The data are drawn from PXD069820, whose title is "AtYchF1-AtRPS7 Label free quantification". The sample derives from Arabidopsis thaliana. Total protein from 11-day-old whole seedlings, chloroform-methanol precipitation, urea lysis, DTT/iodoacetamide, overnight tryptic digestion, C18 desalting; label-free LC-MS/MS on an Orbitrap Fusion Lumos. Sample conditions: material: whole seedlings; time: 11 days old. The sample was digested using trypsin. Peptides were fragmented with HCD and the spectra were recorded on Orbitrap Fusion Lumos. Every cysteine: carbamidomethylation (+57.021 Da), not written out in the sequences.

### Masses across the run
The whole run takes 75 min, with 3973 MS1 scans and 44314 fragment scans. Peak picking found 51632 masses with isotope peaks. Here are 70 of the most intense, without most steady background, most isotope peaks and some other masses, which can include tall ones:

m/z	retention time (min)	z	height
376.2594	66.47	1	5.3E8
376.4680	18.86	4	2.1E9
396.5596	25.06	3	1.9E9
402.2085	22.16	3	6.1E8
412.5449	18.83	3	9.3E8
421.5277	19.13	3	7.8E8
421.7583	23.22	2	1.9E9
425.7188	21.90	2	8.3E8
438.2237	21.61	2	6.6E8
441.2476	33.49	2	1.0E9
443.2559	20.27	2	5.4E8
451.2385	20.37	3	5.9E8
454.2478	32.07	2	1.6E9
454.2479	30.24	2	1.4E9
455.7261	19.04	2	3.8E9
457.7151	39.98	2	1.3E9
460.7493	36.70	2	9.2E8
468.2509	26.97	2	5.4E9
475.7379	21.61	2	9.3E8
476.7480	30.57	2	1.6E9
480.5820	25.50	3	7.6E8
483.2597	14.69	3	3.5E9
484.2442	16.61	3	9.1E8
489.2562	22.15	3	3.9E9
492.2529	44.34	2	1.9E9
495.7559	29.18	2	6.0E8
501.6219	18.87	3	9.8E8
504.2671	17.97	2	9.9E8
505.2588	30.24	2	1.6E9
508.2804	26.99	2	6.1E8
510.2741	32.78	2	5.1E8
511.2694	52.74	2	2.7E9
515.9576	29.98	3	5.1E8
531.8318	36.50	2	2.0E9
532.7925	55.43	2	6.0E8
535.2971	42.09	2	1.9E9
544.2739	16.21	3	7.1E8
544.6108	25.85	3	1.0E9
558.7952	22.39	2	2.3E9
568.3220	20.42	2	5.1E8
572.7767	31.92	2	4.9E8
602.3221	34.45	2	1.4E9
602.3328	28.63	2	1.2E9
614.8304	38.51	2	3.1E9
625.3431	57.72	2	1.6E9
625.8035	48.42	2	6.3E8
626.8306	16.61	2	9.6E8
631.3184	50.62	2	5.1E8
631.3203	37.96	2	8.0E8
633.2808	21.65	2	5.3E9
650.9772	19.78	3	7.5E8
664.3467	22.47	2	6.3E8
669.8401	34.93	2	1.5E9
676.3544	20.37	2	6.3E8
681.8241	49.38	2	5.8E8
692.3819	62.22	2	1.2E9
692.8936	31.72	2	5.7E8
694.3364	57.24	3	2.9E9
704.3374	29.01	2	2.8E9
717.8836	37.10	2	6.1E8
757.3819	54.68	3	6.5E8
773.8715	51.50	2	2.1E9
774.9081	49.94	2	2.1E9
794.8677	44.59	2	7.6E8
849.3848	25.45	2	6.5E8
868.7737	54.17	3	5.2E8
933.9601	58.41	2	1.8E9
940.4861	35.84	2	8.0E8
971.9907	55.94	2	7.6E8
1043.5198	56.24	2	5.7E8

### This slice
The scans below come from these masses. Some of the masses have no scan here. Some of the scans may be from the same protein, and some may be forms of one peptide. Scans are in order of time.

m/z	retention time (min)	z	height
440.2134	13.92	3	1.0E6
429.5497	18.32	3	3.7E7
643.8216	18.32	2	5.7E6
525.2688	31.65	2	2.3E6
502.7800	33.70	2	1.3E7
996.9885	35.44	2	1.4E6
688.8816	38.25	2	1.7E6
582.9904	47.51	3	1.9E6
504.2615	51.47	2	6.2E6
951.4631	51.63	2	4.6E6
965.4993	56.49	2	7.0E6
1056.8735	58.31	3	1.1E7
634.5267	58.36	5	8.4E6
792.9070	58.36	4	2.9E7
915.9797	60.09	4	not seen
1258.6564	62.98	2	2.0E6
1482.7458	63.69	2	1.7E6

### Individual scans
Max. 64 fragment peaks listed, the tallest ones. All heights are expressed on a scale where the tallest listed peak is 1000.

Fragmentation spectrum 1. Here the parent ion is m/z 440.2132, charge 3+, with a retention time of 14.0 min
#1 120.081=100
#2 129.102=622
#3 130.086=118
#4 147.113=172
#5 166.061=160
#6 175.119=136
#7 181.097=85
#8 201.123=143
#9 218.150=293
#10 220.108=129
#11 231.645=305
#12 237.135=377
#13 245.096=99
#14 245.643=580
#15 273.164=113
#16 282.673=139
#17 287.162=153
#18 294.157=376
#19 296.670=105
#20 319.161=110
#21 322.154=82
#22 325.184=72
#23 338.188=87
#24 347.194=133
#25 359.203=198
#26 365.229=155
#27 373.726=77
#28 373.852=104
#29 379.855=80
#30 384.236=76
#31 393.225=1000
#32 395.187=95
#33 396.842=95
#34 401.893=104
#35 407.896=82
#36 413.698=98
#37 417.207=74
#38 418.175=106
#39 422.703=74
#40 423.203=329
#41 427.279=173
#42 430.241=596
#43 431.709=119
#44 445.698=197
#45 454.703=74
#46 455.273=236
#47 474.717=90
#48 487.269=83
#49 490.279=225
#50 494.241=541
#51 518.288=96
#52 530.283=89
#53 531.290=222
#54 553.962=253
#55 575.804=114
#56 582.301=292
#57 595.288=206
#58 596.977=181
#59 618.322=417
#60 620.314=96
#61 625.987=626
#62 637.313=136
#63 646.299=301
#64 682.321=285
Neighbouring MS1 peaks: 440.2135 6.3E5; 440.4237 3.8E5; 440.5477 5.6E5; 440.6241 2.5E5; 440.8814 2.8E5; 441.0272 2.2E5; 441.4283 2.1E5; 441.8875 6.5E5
Best match: VHGVPM[+15.9949]STATM[+15.9949]R
How sure: very high
Fragment annotation: 175.12 y1; 237.14 b2; 245.64 b5++; 294.16 b3; 319.16 b6++; 322.15 y2; 359.20 y3-CH4SO; 365.23 a4; 393.23 b4; 423.20 y3; 430.24 y4-CH4SO; 454.70 y8-H2O++; 490.28 b5; 494.24 y4; 531.29 y5-CH4SO; 595.29 y5; 618.32 y6-CH4SO; 637.31 b6; 682.32 y6

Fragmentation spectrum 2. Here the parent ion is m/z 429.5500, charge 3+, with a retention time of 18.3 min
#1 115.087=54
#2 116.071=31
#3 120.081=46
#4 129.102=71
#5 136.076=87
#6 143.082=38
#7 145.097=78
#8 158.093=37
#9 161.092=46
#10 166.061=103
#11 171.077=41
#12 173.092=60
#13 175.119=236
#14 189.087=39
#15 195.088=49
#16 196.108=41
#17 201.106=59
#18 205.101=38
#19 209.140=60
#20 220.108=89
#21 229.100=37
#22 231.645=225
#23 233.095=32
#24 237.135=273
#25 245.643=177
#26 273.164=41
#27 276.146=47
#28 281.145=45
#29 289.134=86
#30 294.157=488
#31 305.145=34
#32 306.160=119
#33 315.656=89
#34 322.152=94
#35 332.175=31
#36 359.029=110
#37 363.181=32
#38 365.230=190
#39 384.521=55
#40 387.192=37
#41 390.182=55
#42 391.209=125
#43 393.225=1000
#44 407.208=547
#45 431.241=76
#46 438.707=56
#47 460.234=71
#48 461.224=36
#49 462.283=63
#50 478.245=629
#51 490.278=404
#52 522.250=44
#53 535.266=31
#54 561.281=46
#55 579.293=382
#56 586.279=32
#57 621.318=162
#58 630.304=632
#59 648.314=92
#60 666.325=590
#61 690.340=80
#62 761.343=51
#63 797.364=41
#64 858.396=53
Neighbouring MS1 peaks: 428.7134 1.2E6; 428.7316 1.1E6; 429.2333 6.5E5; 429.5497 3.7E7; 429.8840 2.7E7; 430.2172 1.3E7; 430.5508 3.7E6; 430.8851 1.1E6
Compared with scan 1, the neutral mass is about 31.99 Da lighter. Shared peaks include that scan's b2, b3, b4, b5, b5++ and y1.
Best match: VHGVPMSTATMR
How sure: very high
Fragment annotation: 145.10 internal-TA-CO; 158.09 y1-NH3; 161.09 internal-ST-CO; 171.08 internal-ST-H2O; 173.09 internal-TA; 175.12 y1; 189.09 internal-ST; 195.09 internal-HG; 201.11 internal-PM-CO; 205.10 internal-TM-CO; 209.14 a2; 229.10 internal-PM; 233.10 internal-TM; 237.14 b2; 245.64 b5++; 276.15 b3-H2O; 281.15 y5-H2O++; 289.13 y2-NH3; 294.16 b3; 306.16 y2; 365.23 a4; 390.18 y3-NH3; 391.21 internal-HGVP; 393.23 b4; 407.21 y3; 438.71 y8-H2O++; 460.23 y4-H2O; 462.28 a5; 478.25 y4; 490.28 b5; 561.28 y5-H2O; 579.29 y5; 621.32 b6; 648.31 y6-H2O; 666.33 y6; 690.34 b7-H2O; 797.36 y7

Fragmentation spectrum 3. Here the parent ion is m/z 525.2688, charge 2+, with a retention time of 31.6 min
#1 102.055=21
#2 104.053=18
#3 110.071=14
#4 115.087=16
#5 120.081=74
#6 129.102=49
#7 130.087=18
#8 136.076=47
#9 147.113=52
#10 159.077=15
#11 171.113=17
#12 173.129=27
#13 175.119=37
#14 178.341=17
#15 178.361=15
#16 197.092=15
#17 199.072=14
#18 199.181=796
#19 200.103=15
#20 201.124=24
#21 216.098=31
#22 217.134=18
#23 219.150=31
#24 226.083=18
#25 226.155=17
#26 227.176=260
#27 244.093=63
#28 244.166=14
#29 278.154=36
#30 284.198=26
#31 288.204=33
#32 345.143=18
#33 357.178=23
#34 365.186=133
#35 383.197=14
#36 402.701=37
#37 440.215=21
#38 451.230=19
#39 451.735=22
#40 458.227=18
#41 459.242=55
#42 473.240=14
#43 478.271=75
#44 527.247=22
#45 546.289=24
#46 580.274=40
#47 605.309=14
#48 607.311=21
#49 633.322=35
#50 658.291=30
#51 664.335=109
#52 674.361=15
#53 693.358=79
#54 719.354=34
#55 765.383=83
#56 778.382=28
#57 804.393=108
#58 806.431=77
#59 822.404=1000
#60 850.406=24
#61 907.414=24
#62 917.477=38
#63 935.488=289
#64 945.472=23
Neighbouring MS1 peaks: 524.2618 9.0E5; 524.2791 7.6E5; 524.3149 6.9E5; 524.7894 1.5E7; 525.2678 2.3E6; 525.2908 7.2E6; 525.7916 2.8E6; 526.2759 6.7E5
Best match: NEIIEFER
How sure: very high
Fragment annotation: 102.06 imm E; 120.08 imm F; 175.12 y1; 216.10 a2; 226.08 b2-H2O; 244.09 b2; 357.18 b3; 451.23 y3; 459.24 y7-H2O++; 580.27 y4; 693.36 y5; 917.48 y7-H2O; 935.49 y7
Probably co-isolated: ILGTGELSMK (2+, m/z 524.79): 147.11 y1; 227.18 b2; 278.15 y2; 284.20 b3; 365.19 y3; 478.27 y4; 607.31 y5; 664.34 y6; 765.38 y7; 822.40 y8

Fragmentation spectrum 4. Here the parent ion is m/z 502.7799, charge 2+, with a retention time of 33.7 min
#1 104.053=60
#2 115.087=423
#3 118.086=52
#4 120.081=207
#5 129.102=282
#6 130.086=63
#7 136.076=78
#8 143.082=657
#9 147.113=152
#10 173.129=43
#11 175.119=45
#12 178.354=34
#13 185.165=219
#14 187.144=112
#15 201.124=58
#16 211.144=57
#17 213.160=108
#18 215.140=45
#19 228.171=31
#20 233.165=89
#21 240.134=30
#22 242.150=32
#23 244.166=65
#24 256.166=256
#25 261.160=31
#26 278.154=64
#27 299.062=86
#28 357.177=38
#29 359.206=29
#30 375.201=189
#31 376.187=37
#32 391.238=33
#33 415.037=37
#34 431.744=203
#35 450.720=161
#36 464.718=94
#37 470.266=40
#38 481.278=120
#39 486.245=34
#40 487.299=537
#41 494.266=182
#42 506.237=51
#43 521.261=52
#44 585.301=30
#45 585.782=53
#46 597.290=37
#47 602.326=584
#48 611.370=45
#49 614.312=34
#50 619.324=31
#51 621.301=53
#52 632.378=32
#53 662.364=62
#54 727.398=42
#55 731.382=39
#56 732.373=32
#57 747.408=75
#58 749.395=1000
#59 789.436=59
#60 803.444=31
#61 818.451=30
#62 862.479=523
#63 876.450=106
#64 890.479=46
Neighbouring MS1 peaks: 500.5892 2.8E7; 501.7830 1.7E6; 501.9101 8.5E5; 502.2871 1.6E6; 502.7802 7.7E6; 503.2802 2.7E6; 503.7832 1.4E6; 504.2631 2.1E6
Best match: [+43.0058]-VLFDSRPK
How sure: high
Fragment annotation: 115.09 a1; 120.08 imm F; 129.10 y1-H2O; 130.09 y1-NH3; 143.08 b1; 147.11 y1; 228.17 a2; 233.17 internal-LF-CO; 244.17 y2; 256.17 b2; 261.16 internal-LF; 375.20 y6++; 376.19 internal-LFD; 431.74 y7++; 487.30 y4; 494.27 prec-NH3++; 506.24 internal-FDSR; 585.30 y5-NH3; 602.33 y5; 731.38 y6-H2O; 732.37 y6-NH3; 749.40 y6; 862.48 y7

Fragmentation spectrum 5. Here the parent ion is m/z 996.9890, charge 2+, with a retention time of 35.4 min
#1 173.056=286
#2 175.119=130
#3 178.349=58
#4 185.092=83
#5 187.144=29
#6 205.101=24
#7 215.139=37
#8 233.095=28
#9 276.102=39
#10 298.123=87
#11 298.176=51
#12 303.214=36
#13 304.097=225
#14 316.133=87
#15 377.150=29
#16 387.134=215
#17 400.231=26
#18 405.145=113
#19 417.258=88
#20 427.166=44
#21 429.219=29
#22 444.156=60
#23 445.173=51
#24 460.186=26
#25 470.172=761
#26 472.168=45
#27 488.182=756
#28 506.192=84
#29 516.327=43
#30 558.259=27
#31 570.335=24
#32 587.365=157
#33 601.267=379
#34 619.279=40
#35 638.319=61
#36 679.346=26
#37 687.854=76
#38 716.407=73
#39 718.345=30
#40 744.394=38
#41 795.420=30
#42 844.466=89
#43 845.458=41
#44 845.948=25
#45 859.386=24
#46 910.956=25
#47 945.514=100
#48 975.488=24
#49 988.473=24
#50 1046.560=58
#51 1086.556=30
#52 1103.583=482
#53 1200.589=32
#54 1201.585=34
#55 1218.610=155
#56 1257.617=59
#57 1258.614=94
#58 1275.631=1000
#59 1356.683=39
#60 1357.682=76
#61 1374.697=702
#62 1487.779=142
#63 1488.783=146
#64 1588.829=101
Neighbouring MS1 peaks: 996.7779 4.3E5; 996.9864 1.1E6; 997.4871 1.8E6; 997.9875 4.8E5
Best match: [+43.0058]-EMTTIVGDGTTQEAVNKR
How sure: high
Fragment annotation: 173.06 b1; 175.12 y1; 187.14 internal-TI-CO; 205.10 internal-MT-CO; 215.14 internal-TI; 233.10 internal-MT; 276.10 a2; 303.21 y2; 304.10 b2; 377.15 a3; 387.13 b3-H2O; 400.23 y3-NH3; 405.15 b3; 417.26 y3; 488.18 b4-H2O; 506.19 b4; 516.33 y4; 570.34 y5-NH3; 587.37 y5; 601.27 b5-H2O; 619.28 b5; 638.32 y12++; 679.35 y13-NH3++; 687.85 y13++; 716.41 y6; 718.35 b6; 744.39 y14++; 844.47 y7; 910.96 y17++; 945.51 y8; 988.47 prec-NH3++; 1046.56 y9; 1086.56 y10-NH3; 1103.58 y10; 1200.59 y11-H2O; 1201.59 y11-NH3; 1218.61 y11; 1257.62 y12-H2O; 1258.61 y12-NH3; 1275.63 y12; 1356.68 y13-H2O; 1357.68 y13-NH3; 1374.70 y13; 1487.78 y14; 1488.78 y14 isotope; 1588.83 y15

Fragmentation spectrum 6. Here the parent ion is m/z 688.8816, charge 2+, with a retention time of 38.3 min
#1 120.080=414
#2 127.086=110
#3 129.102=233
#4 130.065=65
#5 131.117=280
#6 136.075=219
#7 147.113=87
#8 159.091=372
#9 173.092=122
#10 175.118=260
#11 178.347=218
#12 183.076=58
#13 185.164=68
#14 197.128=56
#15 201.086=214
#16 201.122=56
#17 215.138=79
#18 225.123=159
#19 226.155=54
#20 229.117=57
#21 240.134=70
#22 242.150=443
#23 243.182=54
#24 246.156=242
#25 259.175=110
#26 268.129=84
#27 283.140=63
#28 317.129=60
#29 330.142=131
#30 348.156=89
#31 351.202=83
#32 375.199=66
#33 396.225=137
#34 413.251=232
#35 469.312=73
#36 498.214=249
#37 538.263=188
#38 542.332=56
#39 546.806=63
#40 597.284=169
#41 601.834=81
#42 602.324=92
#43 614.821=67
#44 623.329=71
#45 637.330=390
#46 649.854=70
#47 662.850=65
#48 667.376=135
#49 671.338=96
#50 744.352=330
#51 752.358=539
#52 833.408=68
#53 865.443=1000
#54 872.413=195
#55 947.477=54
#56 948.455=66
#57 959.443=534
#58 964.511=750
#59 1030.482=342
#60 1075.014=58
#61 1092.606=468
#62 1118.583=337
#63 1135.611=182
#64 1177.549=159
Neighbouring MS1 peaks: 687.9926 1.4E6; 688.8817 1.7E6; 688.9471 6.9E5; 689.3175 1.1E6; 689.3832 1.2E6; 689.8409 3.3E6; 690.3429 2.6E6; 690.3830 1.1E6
Best match: LQK[+43.0058]VLDVYEAR
How sure: high
Fragment annotation: 136.08 imm Y; 173.09 internal-EA-CO; 175.12 y1; 183.08 internal-EA-H2O; 201.09 internal-EA; 201.12 internal-LD-CO; 225.12 b2-NH3; 229.12 internal-LD; 242.15 b2; 246.16 y2; 375.20 y3; 396.23 b3-NH3; 413.25 b3; 538.26 y4; 623.33 y10-H2O++; 637.33 y5; 752.36 y6; 865.44 y7; 947.48 y8-NH3; 964.51 y8; 1118.58 y9-NH3; 1135.61 y9

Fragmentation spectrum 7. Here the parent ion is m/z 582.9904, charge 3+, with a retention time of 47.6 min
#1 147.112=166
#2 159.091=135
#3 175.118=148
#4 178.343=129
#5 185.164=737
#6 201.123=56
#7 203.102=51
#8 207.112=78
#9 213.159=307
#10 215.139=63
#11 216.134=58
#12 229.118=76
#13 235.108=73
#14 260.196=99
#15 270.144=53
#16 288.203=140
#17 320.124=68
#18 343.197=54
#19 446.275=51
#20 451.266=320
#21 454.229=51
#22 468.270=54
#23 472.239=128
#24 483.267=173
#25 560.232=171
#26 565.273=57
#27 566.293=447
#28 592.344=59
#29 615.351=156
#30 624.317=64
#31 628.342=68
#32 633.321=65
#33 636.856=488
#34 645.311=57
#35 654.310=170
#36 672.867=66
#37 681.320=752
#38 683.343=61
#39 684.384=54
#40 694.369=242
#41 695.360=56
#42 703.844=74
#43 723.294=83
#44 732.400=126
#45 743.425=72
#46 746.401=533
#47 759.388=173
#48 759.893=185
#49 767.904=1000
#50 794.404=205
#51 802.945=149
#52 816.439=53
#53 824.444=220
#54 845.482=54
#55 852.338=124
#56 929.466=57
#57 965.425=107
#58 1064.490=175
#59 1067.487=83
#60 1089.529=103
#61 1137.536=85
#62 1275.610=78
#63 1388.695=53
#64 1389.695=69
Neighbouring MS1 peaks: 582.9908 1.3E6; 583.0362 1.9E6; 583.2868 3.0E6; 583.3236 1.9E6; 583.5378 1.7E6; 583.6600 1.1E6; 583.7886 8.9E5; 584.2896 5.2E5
Best match: VLFDSRPK[+43.0058]VSEWIK
How sure: moderate
Fragment annotation: 147.11 y1; 159.09 imm W; 185.16 a2; 213.16 b2; 260.20 y2; 446.28 y3; 628.34 y10-NH3++; 636.86 y10++; 694.37 y11++; 759.39 y12-NH3++; 759.89 y12-NH3++ isotope; 767.90 y12++; 824.44 y13++

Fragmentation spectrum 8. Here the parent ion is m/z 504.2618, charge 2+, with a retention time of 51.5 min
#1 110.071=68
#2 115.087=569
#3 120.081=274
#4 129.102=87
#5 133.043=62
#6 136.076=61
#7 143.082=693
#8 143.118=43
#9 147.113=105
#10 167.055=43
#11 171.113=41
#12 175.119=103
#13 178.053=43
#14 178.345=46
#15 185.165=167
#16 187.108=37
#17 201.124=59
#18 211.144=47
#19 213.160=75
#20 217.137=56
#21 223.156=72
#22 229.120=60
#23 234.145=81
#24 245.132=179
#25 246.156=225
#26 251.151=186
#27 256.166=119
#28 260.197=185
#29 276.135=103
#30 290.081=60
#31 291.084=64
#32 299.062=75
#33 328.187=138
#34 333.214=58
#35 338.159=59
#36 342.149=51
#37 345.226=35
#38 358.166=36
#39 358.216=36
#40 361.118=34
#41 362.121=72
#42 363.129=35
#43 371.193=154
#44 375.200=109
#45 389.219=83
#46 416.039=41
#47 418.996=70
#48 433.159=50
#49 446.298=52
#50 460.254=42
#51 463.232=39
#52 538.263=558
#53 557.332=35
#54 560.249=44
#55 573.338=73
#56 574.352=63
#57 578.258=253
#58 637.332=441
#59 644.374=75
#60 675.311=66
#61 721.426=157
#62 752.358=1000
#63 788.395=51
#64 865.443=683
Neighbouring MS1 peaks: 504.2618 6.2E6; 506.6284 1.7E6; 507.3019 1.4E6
Compared with scan 6, this peptide measures about 369.24 Da lighter. Recurring here: scan 6's y1, y2, y3, y4, y5, y6 and y7.
Best match: [+43.0058]-VLDVYEAR
How sure: high
Fragment annotation: 115.09 a1; 136.08 imm Y; 143.08 b1; 175.12 y1; 201.12 internal-LD-CO; 229.12 internal-LD; 246.16 y2; 256.17 b2; 328.19 internal-LDV; 371.19 b3; 375.20 y3; 538.26 y4; 637.33 y5; 752.36 y6; 865.44 y7

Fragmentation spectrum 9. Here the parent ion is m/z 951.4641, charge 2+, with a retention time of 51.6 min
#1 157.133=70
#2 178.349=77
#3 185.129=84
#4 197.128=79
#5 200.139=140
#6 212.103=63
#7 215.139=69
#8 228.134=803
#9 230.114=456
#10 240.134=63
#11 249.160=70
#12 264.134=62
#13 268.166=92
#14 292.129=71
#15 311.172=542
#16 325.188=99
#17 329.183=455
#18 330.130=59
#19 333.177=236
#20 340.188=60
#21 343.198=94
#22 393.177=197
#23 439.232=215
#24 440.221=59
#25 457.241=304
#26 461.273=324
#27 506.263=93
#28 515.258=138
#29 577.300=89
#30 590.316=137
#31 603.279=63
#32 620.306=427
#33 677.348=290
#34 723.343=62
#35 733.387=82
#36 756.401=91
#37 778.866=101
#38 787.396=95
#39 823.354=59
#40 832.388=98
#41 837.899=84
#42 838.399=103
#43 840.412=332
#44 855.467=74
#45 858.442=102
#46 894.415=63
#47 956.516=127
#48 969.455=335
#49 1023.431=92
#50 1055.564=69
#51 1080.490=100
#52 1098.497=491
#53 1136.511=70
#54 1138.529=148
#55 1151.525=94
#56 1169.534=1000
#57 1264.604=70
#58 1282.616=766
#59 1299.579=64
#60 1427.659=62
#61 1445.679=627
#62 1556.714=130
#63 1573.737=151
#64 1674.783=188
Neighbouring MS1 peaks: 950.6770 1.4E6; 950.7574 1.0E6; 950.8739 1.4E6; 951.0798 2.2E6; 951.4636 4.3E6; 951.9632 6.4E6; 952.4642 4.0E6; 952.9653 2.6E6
Best match: [+43.0058]-AITQYLAEEYSEKGEK
How sure: high
Fragment annotation: 157.13 internal-LA-CO; 185.13 internal-LA; 197.13 internal-IT-H2O; 200.14 a2; 212.10 internal-TQ-H2O; 215.14 internal-IT; 228.13 b2; 230.11 internal-TQ; 264.13 internal-QY-CO; 292.13 internal-QY; 311.17 b3-H2O; 325.19 internal-ITQ-H2O; 329.18 b3; 330.13 internal-AEE; 333.18 y3; 343.20 internal-ITQ; 393.18 internal-TQY; 439.23 b4-H2O; 457.24 b4; 461.27 y4; 506.26 internal-ITQY; 590.32 y5; 603.28 b5-NH3; 620.31 b5; 677.35 y6; 723.34 y12++; 733.39 b6; 778.87 y13-NH3++; 787.40 b7-NH3; 837.90 y14++; 838.40 y14++ isotope; 840.41 y7; 969.46 y8; 1080.49 y9-H2O; 1098.50 y9; 1151.53 y10-H2O; 1169.53 y10; 1264.60 y11-H2O; 1282.62 y11; 1427.66 y12-H2O; 1445.68 y12; 1556.71 y13-NH3; 1573.74 y13; 1674.78 y14

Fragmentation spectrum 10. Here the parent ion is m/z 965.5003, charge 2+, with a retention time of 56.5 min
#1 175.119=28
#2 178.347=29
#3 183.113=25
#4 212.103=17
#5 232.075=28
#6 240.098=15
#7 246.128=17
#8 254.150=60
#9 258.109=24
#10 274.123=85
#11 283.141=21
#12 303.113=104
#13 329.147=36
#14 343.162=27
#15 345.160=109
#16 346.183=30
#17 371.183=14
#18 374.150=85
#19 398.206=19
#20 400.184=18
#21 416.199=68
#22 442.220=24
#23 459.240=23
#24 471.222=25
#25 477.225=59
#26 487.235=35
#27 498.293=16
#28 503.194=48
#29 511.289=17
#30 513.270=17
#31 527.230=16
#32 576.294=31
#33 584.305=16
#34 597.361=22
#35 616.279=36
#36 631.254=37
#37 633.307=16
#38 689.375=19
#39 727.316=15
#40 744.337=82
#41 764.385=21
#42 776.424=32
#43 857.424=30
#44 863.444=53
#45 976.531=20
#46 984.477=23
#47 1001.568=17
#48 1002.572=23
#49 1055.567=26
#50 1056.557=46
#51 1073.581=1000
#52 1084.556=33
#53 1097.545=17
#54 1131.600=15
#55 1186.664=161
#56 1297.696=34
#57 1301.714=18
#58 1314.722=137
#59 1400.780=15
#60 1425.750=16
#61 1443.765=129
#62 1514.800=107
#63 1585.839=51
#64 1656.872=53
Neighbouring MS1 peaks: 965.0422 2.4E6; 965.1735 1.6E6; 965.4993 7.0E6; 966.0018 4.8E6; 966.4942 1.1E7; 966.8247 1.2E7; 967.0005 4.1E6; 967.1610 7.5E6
Best match: ICAAAEQIPLSSLVMGNR
How sure: very high
Fragment annotation: 175.12 y1; 232.08 internal-CA; 240.10 internal-EQ-H2O; 246.13 a2; 258.11 internal-EQ; 274.12 b2; 303.11 internal-CAA; 329.15 internal-AEQ; 343.16 internal-AAAE; 345.16 b3; 346.18 y3; 374.15 internal-CAAA; 400.18 internal-AAEQ; 416.20 b4; 459.24 a5; 477.23 y4; 487.24 b5; 498.29 internal-PLSSL; 576.29 y5; 597.36 internal-PLSSLV; 616.28 b6; 689.38 y6; 727.32 b7-NH3; 744.34 b7; 857.42 b8; 863.44 y8; 976.53 y9; 1055.57 y10-H2O; 1056.56 y10-NH3; 1073.58 y10; 1186.66 y11; 1297.70 y12-NH3; 1314.72 y12; 1425.75 y13-H2O; 1443.77 y13; 1514.80 y14; 1585.84 y15; 1656.87 y16

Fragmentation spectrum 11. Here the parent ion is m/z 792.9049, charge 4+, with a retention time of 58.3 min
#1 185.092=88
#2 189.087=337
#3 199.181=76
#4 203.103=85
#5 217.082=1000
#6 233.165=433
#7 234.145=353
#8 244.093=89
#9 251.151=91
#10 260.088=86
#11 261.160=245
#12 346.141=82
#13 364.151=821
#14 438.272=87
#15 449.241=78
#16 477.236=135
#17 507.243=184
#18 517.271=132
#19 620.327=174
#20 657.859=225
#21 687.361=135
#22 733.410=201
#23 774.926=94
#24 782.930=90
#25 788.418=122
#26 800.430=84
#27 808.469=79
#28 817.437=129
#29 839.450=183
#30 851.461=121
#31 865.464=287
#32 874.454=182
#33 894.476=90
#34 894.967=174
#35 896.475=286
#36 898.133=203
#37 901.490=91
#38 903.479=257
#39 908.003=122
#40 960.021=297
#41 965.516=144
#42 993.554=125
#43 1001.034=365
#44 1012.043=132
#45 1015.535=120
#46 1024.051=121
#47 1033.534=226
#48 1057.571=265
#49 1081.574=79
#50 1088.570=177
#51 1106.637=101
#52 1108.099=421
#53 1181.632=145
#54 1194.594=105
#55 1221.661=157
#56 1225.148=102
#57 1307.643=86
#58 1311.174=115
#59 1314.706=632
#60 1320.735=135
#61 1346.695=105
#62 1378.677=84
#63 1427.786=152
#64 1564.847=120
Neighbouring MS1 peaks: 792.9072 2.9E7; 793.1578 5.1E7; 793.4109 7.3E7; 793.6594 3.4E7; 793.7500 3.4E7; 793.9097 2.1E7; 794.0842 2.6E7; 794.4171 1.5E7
Best match: SEFLAGDSFTLADLHHLPAIHYLLGTDSK
How sure: very high
Fragment annotation: 189.09 a2; 217.08 b2; 233.17 internal-FL-CO; 234.15 y2; 244.09 internal-AGD; 251.15 internal-LH; 260.09 internal-GDS; 261.16 internal-FL; 346.14 b3-H2O; 364.15 b3; 449.24 a4; 477.24 b4; 507.24 y5; 517.27 y9++; 620.33 y6; 657.86 y12++; 733.41 y7; 782.93 y14++; 851.46 y15++; 874.45 y24+++; 896.48 y8; 898.13 y25+++; 908.00 y16++; 965.52 y17++; 1001.03 y18++; 1033.53 y9; 1057.57 y19++; 1108.10 y20++; 1181.63 y21++; 1225.15 y22++; 1311.17 y24++; 1314.71 y12; 1346.70 y25++; 1427.79 y13; 1564.85 y14
Probably co-isolated: TTEQLQEEVVDLKGELFMLR (3+, m/z 793.42): 203.10 b2; 865.46 y7; 993.55 y8; 1106.64 y9; 1221.66 y10; 1320.74 y11

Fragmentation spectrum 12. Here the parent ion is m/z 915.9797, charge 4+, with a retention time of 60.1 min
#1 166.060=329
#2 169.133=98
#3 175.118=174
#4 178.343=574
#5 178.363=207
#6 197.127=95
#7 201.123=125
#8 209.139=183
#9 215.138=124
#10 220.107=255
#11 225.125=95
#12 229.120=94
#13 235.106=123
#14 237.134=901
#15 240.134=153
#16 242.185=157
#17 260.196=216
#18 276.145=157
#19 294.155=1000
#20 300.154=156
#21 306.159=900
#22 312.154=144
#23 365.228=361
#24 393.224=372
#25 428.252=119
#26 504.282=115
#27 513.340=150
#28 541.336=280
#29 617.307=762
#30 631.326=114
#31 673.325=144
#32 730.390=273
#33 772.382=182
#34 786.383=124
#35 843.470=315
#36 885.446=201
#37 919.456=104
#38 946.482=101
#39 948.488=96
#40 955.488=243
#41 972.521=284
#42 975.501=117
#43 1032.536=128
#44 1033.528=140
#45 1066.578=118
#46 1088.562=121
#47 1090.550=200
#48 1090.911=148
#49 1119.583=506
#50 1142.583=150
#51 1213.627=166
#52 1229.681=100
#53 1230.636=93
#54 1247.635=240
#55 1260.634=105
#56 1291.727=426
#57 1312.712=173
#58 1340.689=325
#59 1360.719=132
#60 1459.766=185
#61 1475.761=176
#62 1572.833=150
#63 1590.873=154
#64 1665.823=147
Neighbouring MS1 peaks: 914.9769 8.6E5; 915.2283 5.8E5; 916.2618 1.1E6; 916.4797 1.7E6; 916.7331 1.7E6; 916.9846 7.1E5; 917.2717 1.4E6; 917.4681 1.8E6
Against scan 2, this peptide measures about 2374.26 Da heavier. Recurring here: that scan's b2, b3, b4, y1 and y2.
Best match: VHGVPMSTATMRVLATLYEKDLQFELIPVDMR
How sure: high
Fragment annotation: 169.13 internal-VP-CO; 175.12 y1; 197.13 internal-VP; 201.12 internal-DL-CO; 209.14 a2; 215.14 internal-TL; 229.12 internal-DL; 237.13 b2; 276.15 b3-H2O; 294.16 b3; 300.15 y5-H2O++; 306.16 y2; 312.15 internal-PVD; 365.23 a4; 393.22 b4; 617.31 y5; 730.39 y6; 843.47 y7; 948.49 y15++; 955.49 y8-NH3; 972.52 y8; 1119.58 y9; 1142.58 b21-NH3++; 1247.64 y10; 1360.72 y11; 1475.76 y12

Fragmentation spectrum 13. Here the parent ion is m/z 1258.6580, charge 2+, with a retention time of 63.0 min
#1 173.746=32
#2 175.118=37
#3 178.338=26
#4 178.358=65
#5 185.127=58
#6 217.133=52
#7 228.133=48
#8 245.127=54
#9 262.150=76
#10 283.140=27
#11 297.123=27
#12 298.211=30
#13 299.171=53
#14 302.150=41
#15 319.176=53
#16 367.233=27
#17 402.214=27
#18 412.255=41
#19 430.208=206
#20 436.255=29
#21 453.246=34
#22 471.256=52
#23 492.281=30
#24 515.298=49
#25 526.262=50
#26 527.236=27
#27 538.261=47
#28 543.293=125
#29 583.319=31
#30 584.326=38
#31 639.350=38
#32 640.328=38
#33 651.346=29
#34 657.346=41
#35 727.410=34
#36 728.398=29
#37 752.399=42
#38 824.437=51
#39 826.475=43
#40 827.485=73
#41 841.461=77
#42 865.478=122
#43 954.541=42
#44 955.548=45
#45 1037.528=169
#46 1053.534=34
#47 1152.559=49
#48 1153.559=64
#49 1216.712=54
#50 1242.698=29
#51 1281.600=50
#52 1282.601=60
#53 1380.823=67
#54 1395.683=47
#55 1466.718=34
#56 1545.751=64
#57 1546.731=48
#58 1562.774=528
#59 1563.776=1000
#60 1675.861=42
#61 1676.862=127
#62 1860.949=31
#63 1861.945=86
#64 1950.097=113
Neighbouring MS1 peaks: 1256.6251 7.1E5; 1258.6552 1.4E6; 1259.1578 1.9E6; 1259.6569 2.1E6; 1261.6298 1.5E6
Best match: LALNPFGQIPALEDGDLTLFESR
How sure: very high
Fragment annotation: 175.12 y1; 185.13 b2; 245.13 y2-NH3; 262.15 y2; 298.21 b3; 299.17 internal-ALN; 302.15 internal-PFG; 412.26 b4; 430.21 internal-PFGQ; 492.28 b5-NH3; 538.26 y4; 543.29 internal-PFGQI; 639.35 b6-NH3; 651.35 y5; 752.40 y6; 824.44 b8-NH3; 841.46 b8; 865.48 y7; 954.54 b9; 955.55 b9 isotope; 1037.53 y9; 1152.56 y10; 1153.56 y10 isotope; 1281.60 y11; 1282.60 y11 isotope; 1545.75 y14-NH3; 1562.77 y14; 1675.86 y15; 1860.95 y17

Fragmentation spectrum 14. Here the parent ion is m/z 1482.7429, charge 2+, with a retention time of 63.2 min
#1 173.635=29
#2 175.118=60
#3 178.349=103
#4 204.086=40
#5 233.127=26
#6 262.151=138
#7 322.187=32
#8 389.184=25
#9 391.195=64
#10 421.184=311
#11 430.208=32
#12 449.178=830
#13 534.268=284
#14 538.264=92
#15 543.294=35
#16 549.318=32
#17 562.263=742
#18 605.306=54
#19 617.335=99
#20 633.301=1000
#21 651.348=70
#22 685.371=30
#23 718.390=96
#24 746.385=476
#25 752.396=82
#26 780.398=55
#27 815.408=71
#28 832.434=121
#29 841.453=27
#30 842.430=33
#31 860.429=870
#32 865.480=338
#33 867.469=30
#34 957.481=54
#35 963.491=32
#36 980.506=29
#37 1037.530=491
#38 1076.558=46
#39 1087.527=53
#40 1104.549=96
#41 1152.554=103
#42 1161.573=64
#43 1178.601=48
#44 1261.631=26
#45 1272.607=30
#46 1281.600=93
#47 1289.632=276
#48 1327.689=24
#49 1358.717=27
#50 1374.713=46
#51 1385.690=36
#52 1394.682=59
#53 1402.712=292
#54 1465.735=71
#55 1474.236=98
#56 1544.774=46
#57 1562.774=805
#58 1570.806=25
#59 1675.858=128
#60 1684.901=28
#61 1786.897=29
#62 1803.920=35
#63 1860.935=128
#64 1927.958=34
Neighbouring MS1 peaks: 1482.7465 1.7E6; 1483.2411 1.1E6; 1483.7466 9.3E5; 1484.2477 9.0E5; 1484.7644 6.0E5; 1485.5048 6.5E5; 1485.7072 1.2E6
Compared with scan 13, this peptide measures about 448.17 Da heavier. Recurring here: that scan's y6, y7, y9, y10, y11, y14, y15 and y17. Moved by the same mass: scan 13's b2 to 633.30 (b6 here), b3 to 746.39 (b7 here), b4 to 860.43 (b8 here), b8 to 1289.63 (b12 here), b9 to 1402.71 (b13 here).
Best match: [-17.0265]-QEAHLALNPFGQIPALEDGDLTLFESR
How sure: very high
Fragment annotation: 175.12 y1; 262.15 y2; 322.19 internal-AHL; 391.20 y3; 421.18 a4; 430.21 internal-PFGQ; 449.18 b4; 534.27 a5; 538.26 y4; 543.29 internal-PFGQI; 562.26 b5; 605.31 a6; 633.30 b6; 651.35 y5; 718.39 a7; 746.39 b7; 752.40 y6; 832.43 a8; 860.43 b8; 865.48 y7; 957.48 b9; 980.51 y8; 1037.53 y9; 1076.56 a10; 1087.53 b10-NH3; 1104.55 b10; 1152.55 y10; 1161.57 b11; 1261.63 a12; 1272.61 b12-NH3; 1281.60 y11; 1289.63 b12; 1374.71 a13; 1385.69 b13-NH3; 1394.68 y12; 1402.71 b13; 1474.24 prec-NH3++; 1544.77 y14-H2O; 1562.77 y14; 1570.81 b15; 1675.86 y15; 1786.90 y16-NH3; 1803.92 y16; 1860.94 y17; 1927.96 b18

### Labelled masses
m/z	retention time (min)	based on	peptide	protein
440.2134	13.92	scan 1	VHGVPM[+15.9949]STATM[+15.9949]R	GSTF8
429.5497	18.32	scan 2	VHGVPMSTATMR	GSTF8
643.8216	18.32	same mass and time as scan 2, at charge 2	VHGVPMSTATMR	GSTF8
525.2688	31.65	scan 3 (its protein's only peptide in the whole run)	NEIIEFER	CSN2 (rests on one peptide)
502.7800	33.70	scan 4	[+43.0058]-VLFDSRPK	GSTF8
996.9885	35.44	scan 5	[+43.0058]-EMTTIVGDGTTQEAVNKR	CPN60B2
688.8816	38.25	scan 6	LQK[+43.0058]VLDVYEAR	GSTF8
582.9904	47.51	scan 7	VLFDSRPK[+43.0058]VSEWIK (uncertain)	GSTF8, if the peptide is right
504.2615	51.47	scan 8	[+43.0058]-VLDVYEAR	GSTF8 (or a close relative)
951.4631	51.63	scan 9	[+43.0058]-AITQYLAEEYSEKGEK	GSTF8
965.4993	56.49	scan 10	ICAAAEQIPLSSLVMGNR	hypothetical protein (A0A384KJY5)
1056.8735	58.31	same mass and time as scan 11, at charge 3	SEFLAGDSFTLADLHHLPAIHYLLGTDSK	GSTF8
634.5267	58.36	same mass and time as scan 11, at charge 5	SEFLAGDSFTLADLHHLPAIHYLLGTDSK	GSTF8
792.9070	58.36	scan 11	SEFLAGDSFTLADLHHLPAIHYLLGTDSK	GSTF8
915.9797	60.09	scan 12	VHGVPMSTATMRVLATLYEKDLQFELIPVDMR	GSTF8
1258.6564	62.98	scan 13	LALNPFGQIPALEDGDLTLFESR	GSTF8
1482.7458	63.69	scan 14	[-17.0265]-QEAHLALNPFGQIPALEDGDLTLFESR	GSTF8

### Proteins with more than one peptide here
- Scans 1, 2, 4, 6, 8, 9, 11, 12, 13 and 14: 9 peptides of Glutathione S-transferase F8, chloroplastic (GSTF8, Q96266). These scans cover residues 54-85, 91-133, 190-200 and 204-240 of its 263 residues. 1 of the peptides could also come from a close relative. Scan 7 may belong here too.